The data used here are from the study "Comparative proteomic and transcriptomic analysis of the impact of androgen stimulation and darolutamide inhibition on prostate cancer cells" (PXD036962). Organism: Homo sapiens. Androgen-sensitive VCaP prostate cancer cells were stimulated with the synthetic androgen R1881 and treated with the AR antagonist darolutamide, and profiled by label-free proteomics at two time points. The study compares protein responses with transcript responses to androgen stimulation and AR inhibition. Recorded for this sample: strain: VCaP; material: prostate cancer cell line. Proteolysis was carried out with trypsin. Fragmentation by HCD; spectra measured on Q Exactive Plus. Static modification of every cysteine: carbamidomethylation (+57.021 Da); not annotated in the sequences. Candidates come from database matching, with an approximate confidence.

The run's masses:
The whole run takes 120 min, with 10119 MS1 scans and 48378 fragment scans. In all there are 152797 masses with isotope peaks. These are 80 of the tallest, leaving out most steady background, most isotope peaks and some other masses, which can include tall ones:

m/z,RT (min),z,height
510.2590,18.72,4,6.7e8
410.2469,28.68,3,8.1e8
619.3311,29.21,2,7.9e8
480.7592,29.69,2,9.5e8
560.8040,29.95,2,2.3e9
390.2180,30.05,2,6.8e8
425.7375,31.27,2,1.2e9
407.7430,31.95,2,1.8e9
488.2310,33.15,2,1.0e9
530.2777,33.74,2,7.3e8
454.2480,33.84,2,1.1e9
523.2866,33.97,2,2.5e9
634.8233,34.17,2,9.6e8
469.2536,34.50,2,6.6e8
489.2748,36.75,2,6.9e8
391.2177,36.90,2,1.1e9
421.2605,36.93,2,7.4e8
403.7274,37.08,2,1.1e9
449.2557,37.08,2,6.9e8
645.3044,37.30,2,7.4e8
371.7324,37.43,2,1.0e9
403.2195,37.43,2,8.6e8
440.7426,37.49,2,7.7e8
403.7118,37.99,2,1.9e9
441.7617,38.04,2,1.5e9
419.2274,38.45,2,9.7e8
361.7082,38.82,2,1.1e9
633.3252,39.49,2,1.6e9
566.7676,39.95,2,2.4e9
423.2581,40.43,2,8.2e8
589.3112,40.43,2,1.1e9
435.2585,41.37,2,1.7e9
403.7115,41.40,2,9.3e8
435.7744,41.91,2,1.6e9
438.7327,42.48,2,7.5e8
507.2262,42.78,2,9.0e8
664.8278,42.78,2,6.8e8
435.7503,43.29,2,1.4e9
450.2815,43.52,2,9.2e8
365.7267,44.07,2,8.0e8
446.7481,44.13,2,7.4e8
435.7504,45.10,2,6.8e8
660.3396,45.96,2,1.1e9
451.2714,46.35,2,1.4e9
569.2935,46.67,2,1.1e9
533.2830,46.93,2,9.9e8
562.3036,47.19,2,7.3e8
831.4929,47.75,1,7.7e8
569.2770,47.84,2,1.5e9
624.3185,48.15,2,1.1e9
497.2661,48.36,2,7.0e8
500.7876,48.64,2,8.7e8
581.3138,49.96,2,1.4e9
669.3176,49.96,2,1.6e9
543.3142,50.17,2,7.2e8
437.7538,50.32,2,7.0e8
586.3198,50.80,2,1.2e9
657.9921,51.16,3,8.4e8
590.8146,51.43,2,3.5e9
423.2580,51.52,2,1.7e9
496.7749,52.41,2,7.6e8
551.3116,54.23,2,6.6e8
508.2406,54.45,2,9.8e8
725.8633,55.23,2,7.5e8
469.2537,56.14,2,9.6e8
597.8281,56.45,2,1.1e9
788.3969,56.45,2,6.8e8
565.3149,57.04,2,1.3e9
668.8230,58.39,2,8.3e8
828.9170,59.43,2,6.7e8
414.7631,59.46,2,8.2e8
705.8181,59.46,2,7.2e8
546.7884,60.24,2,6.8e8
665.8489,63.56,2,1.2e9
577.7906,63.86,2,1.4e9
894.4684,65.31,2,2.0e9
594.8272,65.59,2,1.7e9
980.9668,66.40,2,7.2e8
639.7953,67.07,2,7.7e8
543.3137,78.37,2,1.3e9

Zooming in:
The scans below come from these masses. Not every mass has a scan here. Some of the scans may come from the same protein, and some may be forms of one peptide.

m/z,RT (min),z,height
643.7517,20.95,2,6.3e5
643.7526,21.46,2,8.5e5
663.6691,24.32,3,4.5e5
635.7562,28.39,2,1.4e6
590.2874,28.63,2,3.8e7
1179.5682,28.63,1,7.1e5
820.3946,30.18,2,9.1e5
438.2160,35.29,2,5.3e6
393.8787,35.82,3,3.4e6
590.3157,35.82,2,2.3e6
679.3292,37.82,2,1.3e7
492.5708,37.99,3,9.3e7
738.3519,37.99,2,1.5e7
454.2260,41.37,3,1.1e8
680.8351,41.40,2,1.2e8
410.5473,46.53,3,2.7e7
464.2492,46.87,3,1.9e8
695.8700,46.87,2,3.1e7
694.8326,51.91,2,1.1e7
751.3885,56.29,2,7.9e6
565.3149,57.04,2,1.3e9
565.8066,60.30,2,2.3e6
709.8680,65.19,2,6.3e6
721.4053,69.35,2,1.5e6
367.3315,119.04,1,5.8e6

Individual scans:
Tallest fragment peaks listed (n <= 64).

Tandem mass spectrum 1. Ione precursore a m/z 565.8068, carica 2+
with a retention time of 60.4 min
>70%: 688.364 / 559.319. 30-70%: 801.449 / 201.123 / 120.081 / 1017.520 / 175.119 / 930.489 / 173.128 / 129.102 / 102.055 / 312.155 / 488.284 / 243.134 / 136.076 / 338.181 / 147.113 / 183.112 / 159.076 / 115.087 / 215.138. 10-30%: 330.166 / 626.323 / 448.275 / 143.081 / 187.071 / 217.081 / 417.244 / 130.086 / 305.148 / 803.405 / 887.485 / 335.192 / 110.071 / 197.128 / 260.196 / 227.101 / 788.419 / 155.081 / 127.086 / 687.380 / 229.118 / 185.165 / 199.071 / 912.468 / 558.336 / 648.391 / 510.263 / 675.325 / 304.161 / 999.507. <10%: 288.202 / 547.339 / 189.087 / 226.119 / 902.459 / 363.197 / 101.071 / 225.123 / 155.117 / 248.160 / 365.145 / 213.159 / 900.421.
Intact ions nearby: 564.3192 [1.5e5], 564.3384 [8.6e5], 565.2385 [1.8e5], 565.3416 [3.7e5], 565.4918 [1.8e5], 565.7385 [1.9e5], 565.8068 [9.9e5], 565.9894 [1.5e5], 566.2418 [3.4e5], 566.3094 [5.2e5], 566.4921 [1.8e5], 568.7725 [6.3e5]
Peaks accounted for: 175.12 [y1+ +R] | 304.16 [y2+ +Q(deam)] | 417.24 [y3+ +L] | 488.28 [y4+ +A] | 559.32 [y5+ +A] | 688.36 [y6+ +E] | 801.45 [y7+ +L] | 930.49 [y8+ +E] | 1017.52 [y9+ +S] | 201.12 [b2+ +LS] | 330.17 [b3+ +E] | 999.51 [y9-H2O+] | 183.11 [b2-H2O+] | 312.16 [b3-H2O+] | 173.13 [a2+] | 115.09 [int. AA-CO] | 143.08 [int. AA] | 189.09 [int. SE-CO] | 199.07 [int. SE-H2O] | 215.14 [int. EL-CO] | 217.08 [int. SE] | 225.12 [int. EL-H2O] | 243.13 [int. EL] | 102.06 [imm. E]
Candidates:
  LSELEAALQ(deam)R (confident, 99%)

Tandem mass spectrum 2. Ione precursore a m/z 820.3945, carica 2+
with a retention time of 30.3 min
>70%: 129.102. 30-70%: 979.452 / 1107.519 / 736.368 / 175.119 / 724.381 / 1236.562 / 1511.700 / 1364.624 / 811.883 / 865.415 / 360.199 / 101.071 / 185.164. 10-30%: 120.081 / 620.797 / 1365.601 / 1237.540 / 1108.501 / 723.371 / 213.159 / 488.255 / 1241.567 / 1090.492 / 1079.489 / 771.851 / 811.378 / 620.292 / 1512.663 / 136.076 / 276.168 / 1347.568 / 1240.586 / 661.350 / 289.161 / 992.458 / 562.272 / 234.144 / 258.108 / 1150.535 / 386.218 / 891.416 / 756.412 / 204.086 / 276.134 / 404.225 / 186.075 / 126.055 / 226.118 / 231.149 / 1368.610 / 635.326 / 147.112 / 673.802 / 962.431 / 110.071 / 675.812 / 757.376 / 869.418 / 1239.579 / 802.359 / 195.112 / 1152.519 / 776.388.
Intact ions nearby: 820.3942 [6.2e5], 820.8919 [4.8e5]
Peaks accounted for: 175.12 [y1+ +R] | 289.16 [y2+ +N] | 360.20 [y3+ +A] | 488.26 [y4+ +Q] | 635.33 [y5+ +F] | 736.37 [y6+ +T] | 865.42 [y7+ +E] | 979.45 [y8+ +N] | 1107.52 [y9+ +Q] | 1236.56 [y10+ +E] | 1364.62 [y11+ +Q] | 1511.70 [y12+ +F] | 276.17 [b2+ +KF] | 404.23 [b3+ +Q] | 1152.52 [b9+] | 962.43 [y8-NH3+] | 1090.49 [y9-NH3+] | 1347.57 [y11-NH3+] | 673.80 [y11-H2O++] | 386.22 [b3-H2O+] | 757.38 [b6-H2O+] | 811.38 [prec-H2O++] | 811.88 [prec-NH3++] | 258.11 [int. QE] | 276.13 [int. FQ] | 101.07 [imm. Q] | 120.08 [imm. F]
Candidates:
  KFQEQNETFQANR (confident, 99%)

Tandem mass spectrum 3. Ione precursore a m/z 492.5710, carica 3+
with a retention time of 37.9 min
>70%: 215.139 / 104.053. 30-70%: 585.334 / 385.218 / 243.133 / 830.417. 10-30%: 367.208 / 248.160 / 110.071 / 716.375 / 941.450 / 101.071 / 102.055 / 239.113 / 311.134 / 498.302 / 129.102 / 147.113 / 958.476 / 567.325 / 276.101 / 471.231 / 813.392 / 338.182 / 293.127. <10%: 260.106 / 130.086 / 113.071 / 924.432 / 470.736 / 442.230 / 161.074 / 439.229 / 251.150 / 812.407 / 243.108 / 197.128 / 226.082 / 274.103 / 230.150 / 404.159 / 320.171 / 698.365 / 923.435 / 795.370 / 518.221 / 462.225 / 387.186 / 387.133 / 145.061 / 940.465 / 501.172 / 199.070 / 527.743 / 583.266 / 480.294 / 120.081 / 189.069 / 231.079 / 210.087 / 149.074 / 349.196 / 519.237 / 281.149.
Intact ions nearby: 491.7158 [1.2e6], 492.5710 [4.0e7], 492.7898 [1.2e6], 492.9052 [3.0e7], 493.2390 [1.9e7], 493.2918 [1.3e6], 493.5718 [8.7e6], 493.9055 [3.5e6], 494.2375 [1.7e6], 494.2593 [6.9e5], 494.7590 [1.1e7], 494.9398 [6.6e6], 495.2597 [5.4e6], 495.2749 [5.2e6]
Peaks accounted for: 147.11 [y1+ +K] | 248.16 [y2+ +T] | 385.22 [y3+ +H] | 498.30 [y4+ +I] | 585.33 [y5+ +S] | 716.38 [y6+ +M] | 830.42 [y7+ +N] | 958.48 [y8+ +Q] | 243.13 [b2+ +LE] | 387.19 [b4+ +SG] | 129.10 [y1-H2O+] | 130.09 [y1-NH3+] | 230.15 [y2-H2O+] | 367.21 [y3-H2O+] | 480.29 [y4-H2O+] | 567.33 [y5-H2O+] | 698.37 [y6-H2O+] | 812.41 [y7-H2O+] | 813.39 [y7-NH3+] | 940.47 [y8-H2O+] | 941.45 [y8-NH3+] | 470.74 [y8-H2O++] | 471.23 [y8-NH3++] | 215.14 [a2+] | 145.06 [int. SG] | 161.07 [int. GM-CO] | 189.07 [int. GM] | 239.11 [int. HT] | 243.11 [int. QN] | 251.15 [int. IH] | 260.11 [int. MQ] | 274.10 [int. ESG] | 276.10 [int. SGM] | 320.17 [int. SIH-H2O] | 338.18 [int. SIH] | 404.16 [int. SGMQ] | 439.23 [int. SIHT] | 101.07 [imm. Q] | 102.06 [imm. E] | 104.05 [imm. M] | 110.07 [imm. H]
Candidates:
  LESGMQNMSIHTK (confident, 99%)

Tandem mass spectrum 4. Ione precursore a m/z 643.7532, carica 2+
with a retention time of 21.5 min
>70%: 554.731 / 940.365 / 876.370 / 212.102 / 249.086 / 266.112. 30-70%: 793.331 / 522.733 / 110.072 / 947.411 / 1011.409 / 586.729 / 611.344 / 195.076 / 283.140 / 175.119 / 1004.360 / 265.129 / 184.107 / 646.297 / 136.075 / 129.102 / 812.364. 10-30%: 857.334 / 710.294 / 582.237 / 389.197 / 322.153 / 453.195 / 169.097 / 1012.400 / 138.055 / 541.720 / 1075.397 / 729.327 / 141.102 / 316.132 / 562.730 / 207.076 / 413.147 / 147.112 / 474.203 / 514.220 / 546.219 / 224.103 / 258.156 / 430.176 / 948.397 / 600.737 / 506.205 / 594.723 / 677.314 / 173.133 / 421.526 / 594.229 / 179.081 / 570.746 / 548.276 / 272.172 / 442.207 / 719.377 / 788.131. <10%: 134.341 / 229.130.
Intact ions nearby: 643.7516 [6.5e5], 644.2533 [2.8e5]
Peaks accounted for: 175.12 [y1+ +R] | 322.15 [y2+ +M(ox)] | 453.20 [y3+ +M] | 582.24 [y4+ +E] | 710.29 [y5+ +Q] | 1004.36 [y7+ +MM(diox)] | 1075.40 [y8+ +A] | 586.73 [y9++ +P] | 212.10 [b2+ +NP] | 283.14 [b3+ +A] | 258.16 [y2-CH4SO+] | 389.20 [y3-CH4SO+] | 646.30 [y5-CH4SO+] | 940.37 [y7-CH4SO+] | 1011.41 [y8-CH4SO+] | 554.73 [y9-CH4SO++] | 195.08 [b2-NH3+] | 265.13 [b3-H2O+] | 266.11 [b3-NH3+] | 184.11 [a2+]
Candidates:
  NPAMM(diox)QEMM(ox)R (likely, 65%)
  NPAM(diox)MQEMM(ox)R (unlikely, 20%)
These differ only in where the modification sits.

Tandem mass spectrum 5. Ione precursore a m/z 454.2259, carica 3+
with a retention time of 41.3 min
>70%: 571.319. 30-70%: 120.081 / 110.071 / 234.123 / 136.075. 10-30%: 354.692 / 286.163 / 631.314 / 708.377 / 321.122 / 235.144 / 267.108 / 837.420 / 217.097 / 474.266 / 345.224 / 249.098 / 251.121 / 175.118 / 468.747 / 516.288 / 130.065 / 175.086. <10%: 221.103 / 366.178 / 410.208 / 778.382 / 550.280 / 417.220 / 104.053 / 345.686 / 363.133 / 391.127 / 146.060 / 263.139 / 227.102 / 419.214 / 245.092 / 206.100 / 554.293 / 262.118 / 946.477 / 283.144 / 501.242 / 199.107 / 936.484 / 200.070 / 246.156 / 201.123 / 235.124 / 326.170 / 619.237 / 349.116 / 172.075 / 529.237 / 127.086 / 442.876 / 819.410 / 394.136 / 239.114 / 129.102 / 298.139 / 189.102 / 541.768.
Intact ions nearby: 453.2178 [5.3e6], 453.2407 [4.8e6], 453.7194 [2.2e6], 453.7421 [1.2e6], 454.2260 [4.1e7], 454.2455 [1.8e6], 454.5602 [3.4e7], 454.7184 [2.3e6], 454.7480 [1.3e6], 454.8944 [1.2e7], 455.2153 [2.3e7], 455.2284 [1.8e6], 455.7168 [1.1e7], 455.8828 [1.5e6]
Peaks accounted for: 175.12 [y1+ +R] | 246.16 [y2+ +A] | 345.22 [y3+ +V] | 474.27 [y4+ +E] | 571.32 [y5+ +P] | 286.16 [y5++] | 708.38 [y6+ +H] | 354.69 [y6++] | 837.42 [y7+ +E] | 419.21 [y7++] | 936.48 [y8+ +V] | 468.75 [y8++] | 550.28 [y9++ +Y] | 262.12 [b2+ +NF] | 554.29 [y5-NH3+] | 345.69 [y6-H2O++] | 819.41 [y7-H2O+] | 410.21 [y7-H2O++] | 541.77 [y9-NH3++] | 245.09 [b2-NH3+] | 234.12 [a2+] | 199.11 [int. PE-CO] | 227.10 [int. PE] | 235.14 [int. YV-CO] | 239.11 [int. EH-CO] | 249.10 [int. EH-H2O] | 263.14 [int. YV] | 267.11 [int. EH] | 326.17 [int. PEV] | 366.18 [int. VEH] | 529.24 [int. YVEH] | 110.07 [imm. H] | 120.08 [imm. F] | 136.08 [imm. Y]
Candidates:
  NFYVEHPEVAR (confident, 99%)

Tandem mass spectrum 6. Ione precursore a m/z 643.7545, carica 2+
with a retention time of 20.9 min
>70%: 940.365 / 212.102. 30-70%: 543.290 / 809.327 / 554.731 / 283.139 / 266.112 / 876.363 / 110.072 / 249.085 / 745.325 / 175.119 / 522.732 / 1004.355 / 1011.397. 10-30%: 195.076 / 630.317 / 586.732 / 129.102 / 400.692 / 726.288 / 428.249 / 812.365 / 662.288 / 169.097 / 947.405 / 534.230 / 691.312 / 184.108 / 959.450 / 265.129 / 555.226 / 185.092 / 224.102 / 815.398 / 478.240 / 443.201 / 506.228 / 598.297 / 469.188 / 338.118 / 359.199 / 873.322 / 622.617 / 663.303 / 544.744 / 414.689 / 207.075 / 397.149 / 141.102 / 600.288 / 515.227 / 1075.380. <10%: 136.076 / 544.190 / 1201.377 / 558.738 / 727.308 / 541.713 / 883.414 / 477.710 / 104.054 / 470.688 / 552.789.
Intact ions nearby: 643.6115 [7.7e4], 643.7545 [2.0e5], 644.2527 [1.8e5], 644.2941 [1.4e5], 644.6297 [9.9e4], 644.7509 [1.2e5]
Peaks accounted for: 175.12 [y1+ +R] | 469.19 [y3+ +MM(diox)] | 726.29 [y5+ +QE] | 873.32 [y6+ +M(ox)] | 1004.36 [y7+ +M] | 586.73 [y9++ +PA] | 212.10 [b2+ +NP] | 283.14 [b3+ +A] | 809.33 [y6-CH4SO+] | 940.37 [y7-CH4SO+] | 1011.40 [y8-CH4SO+] | 554.73 [y9-CH4SO++] | 195.08 [b2-NH3+] | 265.13 [b3-H2O+] | 266.11 [b3-NH3+] | 397.15 [b4-NH3+] | 544.19 [b5-NH3+] | 184.11 [a2+] | 104.05 [imm. M]
Candidates:
  NPAMM(ox)QEMM(diox)R (possible, 45%)
  NPAMM(ox)QEM(diox)MR (possible, 45%)
These differ only in where the modification sits.

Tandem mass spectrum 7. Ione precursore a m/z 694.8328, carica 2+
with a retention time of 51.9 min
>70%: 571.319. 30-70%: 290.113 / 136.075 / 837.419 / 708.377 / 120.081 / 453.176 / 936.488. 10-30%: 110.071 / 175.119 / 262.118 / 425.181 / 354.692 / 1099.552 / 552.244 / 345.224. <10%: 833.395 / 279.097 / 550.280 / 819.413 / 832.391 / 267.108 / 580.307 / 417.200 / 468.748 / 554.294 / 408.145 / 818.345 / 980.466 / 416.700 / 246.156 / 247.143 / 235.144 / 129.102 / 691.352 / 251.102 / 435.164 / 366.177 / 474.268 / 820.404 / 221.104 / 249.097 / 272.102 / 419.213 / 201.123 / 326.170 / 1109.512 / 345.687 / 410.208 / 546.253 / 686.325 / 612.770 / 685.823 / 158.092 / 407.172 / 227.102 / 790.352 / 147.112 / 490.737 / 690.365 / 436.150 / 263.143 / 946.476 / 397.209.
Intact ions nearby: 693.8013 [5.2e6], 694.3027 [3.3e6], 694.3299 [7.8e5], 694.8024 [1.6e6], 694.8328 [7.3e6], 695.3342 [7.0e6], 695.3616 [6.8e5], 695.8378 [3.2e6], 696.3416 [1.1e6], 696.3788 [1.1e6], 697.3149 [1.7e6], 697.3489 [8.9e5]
Relative to scan 5, this peptide measures about 28.00 Da heavier. The peaks in common include scan 5's y5+, y6+, y6++, y7+, y7++, y8+, y8++ and y9++. Moved by the same mass: scan 5's b2+ to 290.11.
Peaks accounted for: 175.12 [y1+ +R] | 246.16 [y2+ +A] | 345.22 [y3+ +V] | 474.27 [y4+ +E] | 571.32 [y5+ +P] | 708.38 [y6+ +H] | 354.69 [y6++] | 837.42 [y7+ +E] | 419.21 [y7++] | 936.49 [y8+ +V] | 468.75 [y8++] | 1099.55 [y9+ +Y] | 550.28 [y9++] | 290.11 [b2+ +(fo)-NF] | 453.18 [b3+ +Y] | 552.24 [b4+ +V] | 818.35 [b6+ +EH] | 158.09 [y1-NH3+] | 554.29 [y5-NH3+] | 690.37 [y6-H2O+] | 691.35 [y6-NH3+] | 345.69 [y6-H2O++] | 819.41 [y7-H2O+] | 410.21 [y7-H2O++] | 272.10 [b2-H2O+] | 435.16 [b3-H2O+] | 436.15 [b3-NH3+] | 262.12 [a2+] | 425.18 [a3+] | 790.35 [a6+] | 685.82 [prec-H2O++] | 686.33 [prec-NH3++] | 227.10 [int. PE] | 249.10 [int. EH-H2O] | 267.11 [int. EH] | 326.17 [int. PEV] | 366.18 [int. VEH] | 397.21 [int. PEVA] | 110.07 [imm. H] | 120.08 [imm. F] | 136.08 [imm. Y]
Candidates:
  (fo)-NFYVEHPEVAR (probable, 85%)

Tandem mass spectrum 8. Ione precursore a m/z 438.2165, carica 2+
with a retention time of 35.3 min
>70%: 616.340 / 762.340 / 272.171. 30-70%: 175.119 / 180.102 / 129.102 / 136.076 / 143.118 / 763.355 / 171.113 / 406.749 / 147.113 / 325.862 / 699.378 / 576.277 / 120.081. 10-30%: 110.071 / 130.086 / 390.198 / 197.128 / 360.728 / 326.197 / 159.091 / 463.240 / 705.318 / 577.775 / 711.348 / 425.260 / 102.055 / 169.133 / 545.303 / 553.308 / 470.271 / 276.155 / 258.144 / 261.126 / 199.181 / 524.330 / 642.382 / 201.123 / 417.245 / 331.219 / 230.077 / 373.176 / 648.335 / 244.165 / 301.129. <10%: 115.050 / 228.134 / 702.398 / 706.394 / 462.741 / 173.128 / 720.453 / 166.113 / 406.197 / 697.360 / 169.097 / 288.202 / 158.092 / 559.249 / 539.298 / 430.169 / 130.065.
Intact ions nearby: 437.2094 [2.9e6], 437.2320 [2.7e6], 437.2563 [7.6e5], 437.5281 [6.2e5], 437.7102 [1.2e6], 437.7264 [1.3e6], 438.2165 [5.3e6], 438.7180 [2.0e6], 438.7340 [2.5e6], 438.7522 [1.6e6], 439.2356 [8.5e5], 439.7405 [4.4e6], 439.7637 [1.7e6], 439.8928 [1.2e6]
Peaks accounted for: 147.11 [y1+ +K] | 276.16 [y2+ +E] | 390.20 [y3+ +N] | 576.28 [y4+ +W] | 705.32 [y5+ +E] | 762.34 [y6+ +G] | 171.11 [b2+ +LG] | 129.10 [y1-H2O+] | 130.09 [y1-NH3+] | 258.14 [y2-H2O+] | 559.25 [y4-NH3+] | 143.12 [a2+] | 430.17 [int. EWN] | 102.06 [imm. E] | 159.09 [imm. W]
Candidates:
  LGEWNEK (confident, 99%)

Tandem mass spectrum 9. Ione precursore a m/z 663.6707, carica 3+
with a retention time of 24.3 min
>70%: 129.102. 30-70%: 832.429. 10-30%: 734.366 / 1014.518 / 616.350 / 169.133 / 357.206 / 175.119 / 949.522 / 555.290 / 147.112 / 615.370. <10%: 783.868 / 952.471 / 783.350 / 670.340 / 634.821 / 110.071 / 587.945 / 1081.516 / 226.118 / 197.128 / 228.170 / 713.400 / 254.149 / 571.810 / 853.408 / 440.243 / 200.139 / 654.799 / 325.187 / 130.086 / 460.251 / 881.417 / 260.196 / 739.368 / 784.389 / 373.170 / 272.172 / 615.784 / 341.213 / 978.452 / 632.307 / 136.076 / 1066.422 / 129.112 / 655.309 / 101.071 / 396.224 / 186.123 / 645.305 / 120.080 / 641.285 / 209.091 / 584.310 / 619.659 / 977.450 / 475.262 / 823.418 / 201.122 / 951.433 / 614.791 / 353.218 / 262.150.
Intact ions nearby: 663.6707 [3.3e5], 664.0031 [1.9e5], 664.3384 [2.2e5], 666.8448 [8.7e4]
Peaks accounted for: 175.12 [y1+ +R] | 460.25 [y4+ +PST] | 616.35 [y5+ +R] | 713.40 [y6+ +P] | 357.21 [y6++] | 977.45 [y8+ +PS(ph)] | 783.35 [y16++] | 881.42 [y18++ +PV] | 587.95 [y18+++] | 228.17 [b2+ +VK] | 555.29 [b13++] | 440.24 [y8-H3PO4++] | 634.82 [y13-H3PO4++] | 670.34 [y14-H3PO4++] | 734.37 [y16-H3PO4++] | 832.43 [y18-H3PO4++] | 254.15 [int. PVG] | 325.19 [int. PVGA] | 373.17 [int. SSTP] | 396.22 [int. PVGAA] | 129.11 [imm. R]
Candidates:
  VKPVGAAGGSSTPS(ph)PRPSTR (probable, 95%)

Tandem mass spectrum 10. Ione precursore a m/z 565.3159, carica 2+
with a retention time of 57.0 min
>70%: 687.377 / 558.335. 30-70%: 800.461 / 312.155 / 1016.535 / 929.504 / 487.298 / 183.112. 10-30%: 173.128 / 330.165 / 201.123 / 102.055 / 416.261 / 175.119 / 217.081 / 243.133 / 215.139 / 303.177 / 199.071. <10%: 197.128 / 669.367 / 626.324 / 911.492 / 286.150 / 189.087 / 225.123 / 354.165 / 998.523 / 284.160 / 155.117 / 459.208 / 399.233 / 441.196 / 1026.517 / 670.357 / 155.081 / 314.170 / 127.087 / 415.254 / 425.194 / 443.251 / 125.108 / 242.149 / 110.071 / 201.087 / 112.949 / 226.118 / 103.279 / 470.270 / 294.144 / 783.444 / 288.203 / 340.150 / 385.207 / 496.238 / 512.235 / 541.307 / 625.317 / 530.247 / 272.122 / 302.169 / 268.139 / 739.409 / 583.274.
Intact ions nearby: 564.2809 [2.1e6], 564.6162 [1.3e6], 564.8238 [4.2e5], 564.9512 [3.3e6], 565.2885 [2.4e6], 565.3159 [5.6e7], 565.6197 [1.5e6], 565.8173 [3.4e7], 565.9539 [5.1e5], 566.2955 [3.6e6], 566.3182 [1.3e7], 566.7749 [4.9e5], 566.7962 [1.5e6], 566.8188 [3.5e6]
Relative to scan 1, this peptide measures about 0.98 Da lighter. The peaks in common include that scan's b2+, b3+ and y1+. Moved by the same mass: scan 1's y2+ to 303.18, y3+ to 416.26, y4+ to 487.30, y5+ to 558.34, y6+ to 687.38.
Peaks accounted for: 175.12 [y1+ +R] | 303.18 [y2+ +Q] | 416.26 [y3+ +L] | 487.30 [y4+ +A] | 558.34 [y5+ +A] | 687.38 [y6+ +E] | 800.46 [y7+ +L] | 929.50 [y8+ +E] | 1016.54 [y9+ +S] | 201.12 [b2+ +LS] | 330.17 [b3+ +E] | 443.25 [b4+ +L] | 286.15 [y2-NH3+] | 399.23 [y3-NH3+] | 470.27 [y4-NH3+] | 541.31 [y5-NH3+] | 669.37 [y6-H2O+] | 670.36 [y6-NH3+] | 911.49 [y8-H2O+] | 998.52 [y9-H2O+] | 183.11 [b2-H2O+] | 312.16 [b3-H2O+] | 625.32 [b6-H2O+] | 173.13 [a2+] | 302.17 [a3+] | 415.25 [a4+] | 189.09 [int. SE-CO] | 199.07 [int. SE-H2O] | 201.09 [int. EA] | 215.14 [int. EL-CO] | 217.08 [int. SE] | 225.12 [int. EL-H2O] | 242.15 [int. LQ] | 243.13 [int. EL] | 272.12 [int. EAA] | 314.17 [int. LEA] | 385.21 [int. LEAA] | 459.21 [int. SELE] | 102.06 [imm. E]
Candidates:
  LSELEAALQR (confident, 99%)

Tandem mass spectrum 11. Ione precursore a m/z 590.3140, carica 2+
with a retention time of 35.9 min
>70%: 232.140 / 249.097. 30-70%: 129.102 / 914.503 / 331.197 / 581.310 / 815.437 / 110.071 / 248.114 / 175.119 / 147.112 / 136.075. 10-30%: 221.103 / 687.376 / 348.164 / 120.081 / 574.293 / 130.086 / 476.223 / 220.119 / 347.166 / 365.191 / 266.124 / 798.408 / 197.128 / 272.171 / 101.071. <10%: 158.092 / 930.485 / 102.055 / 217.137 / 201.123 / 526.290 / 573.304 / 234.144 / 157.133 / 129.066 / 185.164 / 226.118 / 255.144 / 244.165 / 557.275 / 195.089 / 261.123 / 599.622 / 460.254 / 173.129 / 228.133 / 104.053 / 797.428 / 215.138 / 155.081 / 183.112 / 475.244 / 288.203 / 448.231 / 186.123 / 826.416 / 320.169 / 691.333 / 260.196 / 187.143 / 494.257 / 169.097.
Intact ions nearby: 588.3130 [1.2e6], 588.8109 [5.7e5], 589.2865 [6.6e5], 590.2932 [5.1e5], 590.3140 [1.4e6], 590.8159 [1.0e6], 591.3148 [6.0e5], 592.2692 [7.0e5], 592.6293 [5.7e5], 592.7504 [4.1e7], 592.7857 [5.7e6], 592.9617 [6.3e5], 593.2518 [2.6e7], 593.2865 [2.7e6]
Peaks accounted for: 175.12 [y1+ +R] | 232.14 [y2+ +G] | 347.17 [y3+ +N(deam)] | 460.25 [y4+ +L] | 574.29 [y5+ +N] | 687.38 [y6+ +I] | 815.44 [y7+ +Q] | 914.50 [y8+ +V] | 526.29 [y9++ +H] | 266.12 [b2+ +QH] | 365.19 [b3+ +V] | 158.09 [y1-NH3+] | 798.41 [y7-NH3+] | 248.11 [b2-H2O+] | 249.10 [b2-NH3+] | 348.16 [b3-NH3+] | 475.24 [b4-H2O+] | 476.22 [b4-NH3+] | 930.49 [b8-H2O+] | 494.26 [b9-H2O++] | 101.07 [a1+] | 581.31 [prec-H2O++] | 228.13 [int. VQ] | 110.07 [imm. H]
Candidates:
  QHVQINLN(deam)GR (confident, 99%)

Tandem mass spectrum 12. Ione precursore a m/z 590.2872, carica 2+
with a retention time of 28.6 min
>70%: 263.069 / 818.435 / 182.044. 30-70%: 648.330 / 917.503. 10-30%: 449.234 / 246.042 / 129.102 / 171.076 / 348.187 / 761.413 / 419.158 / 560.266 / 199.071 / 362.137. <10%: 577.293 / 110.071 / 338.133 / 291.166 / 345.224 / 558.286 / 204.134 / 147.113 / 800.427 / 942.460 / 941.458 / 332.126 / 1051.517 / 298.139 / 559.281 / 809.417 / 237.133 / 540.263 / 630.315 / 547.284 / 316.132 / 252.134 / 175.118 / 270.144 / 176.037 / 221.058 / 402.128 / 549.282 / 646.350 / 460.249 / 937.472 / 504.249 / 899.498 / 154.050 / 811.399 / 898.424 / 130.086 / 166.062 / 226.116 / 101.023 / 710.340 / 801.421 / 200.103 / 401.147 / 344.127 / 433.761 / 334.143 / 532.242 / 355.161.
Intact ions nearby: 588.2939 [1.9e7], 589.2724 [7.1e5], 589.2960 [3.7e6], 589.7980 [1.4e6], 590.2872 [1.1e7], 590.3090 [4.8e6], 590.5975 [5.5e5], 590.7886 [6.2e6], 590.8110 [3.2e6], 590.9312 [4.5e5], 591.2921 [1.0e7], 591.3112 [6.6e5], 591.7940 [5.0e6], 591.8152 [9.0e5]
Peaks accounted for: 147.11 [y1+ +K] | 204.13 [y2+ +G] | 291.17 [y3+ +S] | 348.19 [y4+ +G] | 449.23 [y5+ +T] | 577.29 [y6+ +Q] | 648.33 [y7+ +A] | 761.41 [y8+ +I] | 818.44 [y9+ +G] | 917.50 [y10+ +V] | 263.07 [b2+ +DM(ox)] | 362.14 [b3+ +V] | 419.16 [b4+ +G] | 532.24 [b5+ +I] | 129.10 [y1-H2O+] | 130.09 [y1-NH3+] | 559.28 [y6-H2O+] | 560.27 [y6-NH3+] | 630.32 [y7-H2O+] | 800.43 [y9-H2O+] | 899.50 [y10-H2O+] | 199.07 [b2-CH4SO+] | 298.14 [b3-CH4SO+] | 344.13 [b3-H2O+] | 355.16 [b4-CH4SO+] | 401.15 [b4-H2O+] | 334.14 [a3+] | 504.25 [a5+] | 558.29 [prec-CH4SO++] | 200.10 [int. AQ]
Candidates:
  DM(ox)VGIAQTGSGK (confident, 99%)

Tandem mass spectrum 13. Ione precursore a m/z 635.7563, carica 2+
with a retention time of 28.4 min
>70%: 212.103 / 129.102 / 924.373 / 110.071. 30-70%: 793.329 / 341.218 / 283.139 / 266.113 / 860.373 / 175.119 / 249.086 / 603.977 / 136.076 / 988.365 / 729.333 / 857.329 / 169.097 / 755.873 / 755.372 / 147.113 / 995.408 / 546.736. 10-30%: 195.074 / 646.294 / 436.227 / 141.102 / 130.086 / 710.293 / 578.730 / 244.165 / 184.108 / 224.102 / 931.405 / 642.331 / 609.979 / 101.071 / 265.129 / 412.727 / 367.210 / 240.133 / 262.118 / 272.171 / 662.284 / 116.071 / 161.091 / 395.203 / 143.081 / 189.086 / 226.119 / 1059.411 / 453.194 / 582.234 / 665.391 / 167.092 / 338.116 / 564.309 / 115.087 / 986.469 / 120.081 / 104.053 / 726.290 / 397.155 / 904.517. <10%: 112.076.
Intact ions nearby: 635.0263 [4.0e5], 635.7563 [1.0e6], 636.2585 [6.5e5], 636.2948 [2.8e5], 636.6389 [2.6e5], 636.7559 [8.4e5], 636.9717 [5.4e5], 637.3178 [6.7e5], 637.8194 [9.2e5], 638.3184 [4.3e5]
Peaks accounted for: 175.12 [y1+ +R] | 453.19 [y3+ +MM(ox)] | 582.23 [y4+ +E] | 710.29 [y5+ +Q] | 857.33 [y6+ +M(ox)] | 988.37 [y7+ +M] | 1059.41 [y8+ +A] | 578.73 [y9++ +P] | 212.10 [b2+ +NP] | 283.14 [b3+ +A] | 646.29 [y5-CH4SO+] | 793.33 [y6-CH4SO+] | 924.37 [y7-CH4SO+] | 995.41 [y8-CH4SO+] | 546.74 [y9-CH4SO++] | 195.07 [b2-NH3+] | 265.13 [b3-H2O+] | 266.11 [b3-NH3+] | 397.16 [b4-NH3+] | 184.11 [a2+] | 101.07 [imm. Q] | 104.05 [imm. M]
Candidates:
  NPAMM(ox)QEMM(ox)R (possible, 55%)
  NPAMM(ox)QEM(ox)MR (possible, 45%)
These differ only in where the modification sits.

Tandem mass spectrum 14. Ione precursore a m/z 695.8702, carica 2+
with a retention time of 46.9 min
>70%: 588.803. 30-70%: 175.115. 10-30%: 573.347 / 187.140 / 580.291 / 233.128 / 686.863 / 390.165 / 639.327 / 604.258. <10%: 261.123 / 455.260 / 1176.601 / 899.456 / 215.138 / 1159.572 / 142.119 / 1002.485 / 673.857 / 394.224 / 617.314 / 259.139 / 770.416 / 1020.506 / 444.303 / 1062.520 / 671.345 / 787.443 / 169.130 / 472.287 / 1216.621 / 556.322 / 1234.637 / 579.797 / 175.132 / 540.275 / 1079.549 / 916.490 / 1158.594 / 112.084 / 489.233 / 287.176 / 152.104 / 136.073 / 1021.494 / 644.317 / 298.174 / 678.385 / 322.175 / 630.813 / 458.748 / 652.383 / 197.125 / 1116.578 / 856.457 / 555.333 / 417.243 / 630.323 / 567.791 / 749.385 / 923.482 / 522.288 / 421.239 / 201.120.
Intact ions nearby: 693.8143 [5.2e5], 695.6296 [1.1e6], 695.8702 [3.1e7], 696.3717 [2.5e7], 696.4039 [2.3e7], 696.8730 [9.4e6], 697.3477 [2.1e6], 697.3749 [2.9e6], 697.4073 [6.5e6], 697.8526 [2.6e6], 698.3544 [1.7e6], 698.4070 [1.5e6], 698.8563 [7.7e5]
Peaks accounted for: 444.30 [y3+ +LRR] | 573.35 [y4+ +E] | 787.44 [y6+ +VD] | 394.22 [y6++] | 916.49 [y7+ +E] | 458.75 [y7++] | 1079.55 [y8+ +Y] | 540.28 [y8++] | 1176.60 [y9+ +P] | 588.80 [y9++] | 639.33 [y10++ +T] | 215.14 [b2+ +LT] | 1216.62 [b10+] | 555.33 [y4-H2O+] | 556.32 [y4-NH3+] | 671.35 [y5-NH3+] | 770.42 [y6-NH3+] | 899.46 [y7-NH3+] | 1062.52 [y8-NH3+] | 1158.59 [y9-H2O+] | 1159.57 [y9-NH3+] | 579.80 [y9-H2O++] | 580.29 [y9-NH3++] | 630.32 [y10-H2O++] | 630.81 [y10-NH3++] | 686.86 [prec-H2O++] | 233.13 [int. PY-CO] | 261.12 [int. PY] | 390.17 [int. PYE] | 489.23 [int. PYEV] | 604.26 [int. PYEVD]
Candidates:
  LTPYEVDELRR (confident, 99%)

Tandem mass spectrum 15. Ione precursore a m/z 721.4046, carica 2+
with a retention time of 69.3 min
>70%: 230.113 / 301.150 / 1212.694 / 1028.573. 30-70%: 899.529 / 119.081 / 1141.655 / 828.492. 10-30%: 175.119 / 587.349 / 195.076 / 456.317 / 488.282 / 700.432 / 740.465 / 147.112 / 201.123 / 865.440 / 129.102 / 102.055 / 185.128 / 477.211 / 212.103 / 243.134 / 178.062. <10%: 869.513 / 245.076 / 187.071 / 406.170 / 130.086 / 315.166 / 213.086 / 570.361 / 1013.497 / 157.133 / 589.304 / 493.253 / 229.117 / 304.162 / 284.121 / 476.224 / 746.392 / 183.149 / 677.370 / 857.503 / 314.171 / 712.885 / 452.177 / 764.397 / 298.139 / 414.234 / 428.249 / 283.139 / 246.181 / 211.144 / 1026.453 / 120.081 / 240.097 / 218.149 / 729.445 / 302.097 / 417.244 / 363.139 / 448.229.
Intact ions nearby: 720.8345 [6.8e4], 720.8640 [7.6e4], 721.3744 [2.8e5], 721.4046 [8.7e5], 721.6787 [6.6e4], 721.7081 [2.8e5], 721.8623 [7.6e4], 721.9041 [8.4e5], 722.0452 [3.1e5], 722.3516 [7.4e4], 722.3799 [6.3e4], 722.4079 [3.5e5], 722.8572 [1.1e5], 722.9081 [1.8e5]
Peaks accounted for: 175.12 [y1+ +R] | 304.16 [y2+ +E] | 417.24 [y3+ +L] | 488.28 [y4+ +A] | 587.35 [y5+ +V] | 700.43 [y6+ +I] | 828.49 [y7+ +Q] | 899.53 [y8+ +A] | 1028.57 [y9+ +E] | 1141.66 [y10+ +L] | 1212.69 [y11+ +A] | 230.11 [b2+ +TQ] | 301.15 [b3+ +A] | 414.23 [b4+ +L] | 212.10 [b2-H2O+] | 213.09 [b2-NH3+] | 283.14 [b3-H2O+] | 284.12 [b3-NH3+] | 712.89 [prec-NH3++] | 157.13 [int. AL-CO] | 185.13 [int. AL] | 243.13 [int. LE] | 314.17 [int. ALE] | 102.06 [imm. E]
Candidates:
  TQALEAQIVALER (confident, 99%)

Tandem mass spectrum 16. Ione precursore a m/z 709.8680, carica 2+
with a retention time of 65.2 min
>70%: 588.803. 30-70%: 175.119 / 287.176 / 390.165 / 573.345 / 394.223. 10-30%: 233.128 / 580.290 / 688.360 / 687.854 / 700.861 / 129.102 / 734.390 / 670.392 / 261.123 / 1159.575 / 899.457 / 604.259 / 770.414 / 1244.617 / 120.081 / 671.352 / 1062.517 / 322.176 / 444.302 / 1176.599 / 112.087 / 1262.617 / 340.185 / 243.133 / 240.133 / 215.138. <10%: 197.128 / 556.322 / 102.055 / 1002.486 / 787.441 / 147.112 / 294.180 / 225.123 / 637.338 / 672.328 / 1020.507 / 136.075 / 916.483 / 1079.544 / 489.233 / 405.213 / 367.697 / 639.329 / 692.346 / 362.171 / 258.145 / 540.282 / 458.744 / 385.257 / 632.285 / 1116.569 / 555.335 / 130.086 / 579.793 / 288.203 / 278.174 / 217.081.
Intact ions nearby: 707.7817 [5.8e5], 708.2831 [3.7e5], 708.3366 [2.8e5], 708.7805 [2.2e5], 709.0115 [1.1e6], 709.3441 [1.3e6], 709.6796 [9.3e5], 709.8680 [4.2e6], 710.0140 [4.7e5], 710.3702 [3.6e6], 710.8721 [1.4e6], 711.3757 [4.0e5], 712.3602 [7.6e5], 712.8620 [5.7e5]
Compared with scan 14, the neutral mass is about 28.00 Da heavier. Recurring here: that scan's y6+, y6++, y7+, y7++, y8+, y9+, y9++ and y10++. Shifted by that mass: that scan's b2+ to 243.13, b10+ to 1244.62.
Peaks accounted for: 175.12 [y1+ +R] | 444.30 [y3+ +LR] | 573.35 [y4+ +E] | 787.44 [y6+ +VD] | 394.22 [y6++] | 916.48 [y7+ +E] | 458.74 [y7++] | 1079.54 [y8+ +Y] | 1176.60 [y9+ +P] | 588.80 [y9++] | 639.33 [y10++ +T] | 243.13 [b2+ +(fo)-LT] | 340.19 [b3+ +P] | 632.29 [b5+ +YE] | 1244.62 [b10+] | 555.34 [y4-H2O+] | 556.32 [y4-NH3+] | 671.35 [y5-NH3+] | 770.41 [y6-NH3+] | 899.46 [y7-NH3+] | 1062.52 [y8-NH3+] | 1159.58 [y9-NH3+] | 579.79 [y9-H2O++] | 580.29 [y9-NH3++] | 225.12 [b2-H2O+] | 322.18 [b3-H2O+] | 215.14 [a2+] | 700.86 [prec-H2O++] | 233.13 [int. PY-CO] | 261.12 [int. PY] | 362.17 [int. TPY] | 390.17 [int. PYE] | 489.23 [int. PYEV] | 604.26 [int. PYEVD] | 102.06 [imm. E] | 112.09 [imm. R-NH3] | 136.08 [imm. Y]
Candidates:
  (fo)-LTPYEVDELRR (probable, 90%)

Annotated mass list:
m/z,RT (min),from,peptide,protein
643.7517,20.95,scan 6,NPAMM(ox)QEMM(diox)R (site uncertain),UBQLN1 (or a close relative)
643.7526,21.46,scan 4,NPAMM(diox)QEMM(ox)R (site uncertain),UBQLN1 (or a close relative)
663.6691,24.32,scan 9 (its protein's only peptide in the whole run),VKPVGAAGGSSTPS(ph)PRPSTR,KLRG2 (rests on one peptide)
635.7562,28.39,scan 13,NPAMM(ox)QEMM(ox)R (site uncertain),UBQLN1 (or a close relative)
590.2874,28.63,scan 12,DM(ox)VGIAQTGSGK,DDX17
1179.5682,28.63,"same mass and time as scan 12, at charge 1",DM(ox)VGIAQTGSGK,DDX17
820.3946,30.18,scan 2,KFQEQNETFQANR,GOLGA1
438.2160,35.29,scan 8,LGEWNEK,TPD52L2
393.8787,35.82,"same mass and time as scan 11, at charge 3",QHVQINLN(deam)GR,METTL16
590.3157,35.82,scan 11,QHVQINLN(deam)GR,METTL16
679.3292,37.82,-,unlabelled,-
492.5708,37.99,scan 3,LESGMQNMSIHTK,KRT8 (or a close relative)
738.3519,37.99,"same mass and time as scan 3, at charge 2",LESGMQNMSIHTK,KRT8 (or a close relative)
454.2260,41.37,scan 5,NFYVEHPEVAR,DDX17
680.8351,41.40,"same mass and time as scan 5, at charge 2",NFYVEHPEVAR,DDX17
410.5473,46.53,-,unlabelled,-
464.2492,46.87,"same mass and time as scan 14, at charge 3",LTPYEVDELRR,DDX17
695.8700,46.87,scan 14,LTPYEVDELRR,DDX17
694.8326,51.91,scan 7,(fo)-NFYVEHPEVAR,DDX17
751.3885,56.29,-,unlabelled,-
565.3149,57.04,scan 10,LSELEAALQR,KRT8 (or a close relative)
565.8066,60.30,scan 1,LSELEAALQ(deam)R,KRT8 (or a close relative)
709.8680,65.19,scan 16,(fo)-LTPYEVDELRR,DDX17
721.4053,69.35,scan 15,TQALEAQIVALER,GOLGA1
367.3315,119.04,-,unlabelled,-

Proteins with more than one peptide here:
- Scans 1, 3 and 10: 2 peptides of Keratin, type II cytoskeletal 8 (KRT8, P05787). These scans cover residues 353-362 and 402-414 of its 483 residues.
- Scans 2 and 15: 2 peptides of Golgin subfamily A member 1 (GOLGA1, Q92805). These scans cover residues 105-117 and 412-424 of its 767 residues.
- Scans 5, 7, 12, 14 and 16: 3 peptides of Probable ATP-dependent RNA helicase DDX17 (DDX17, Q92841). These scans cover residues 133-154 and 210-221 of its 729 residues.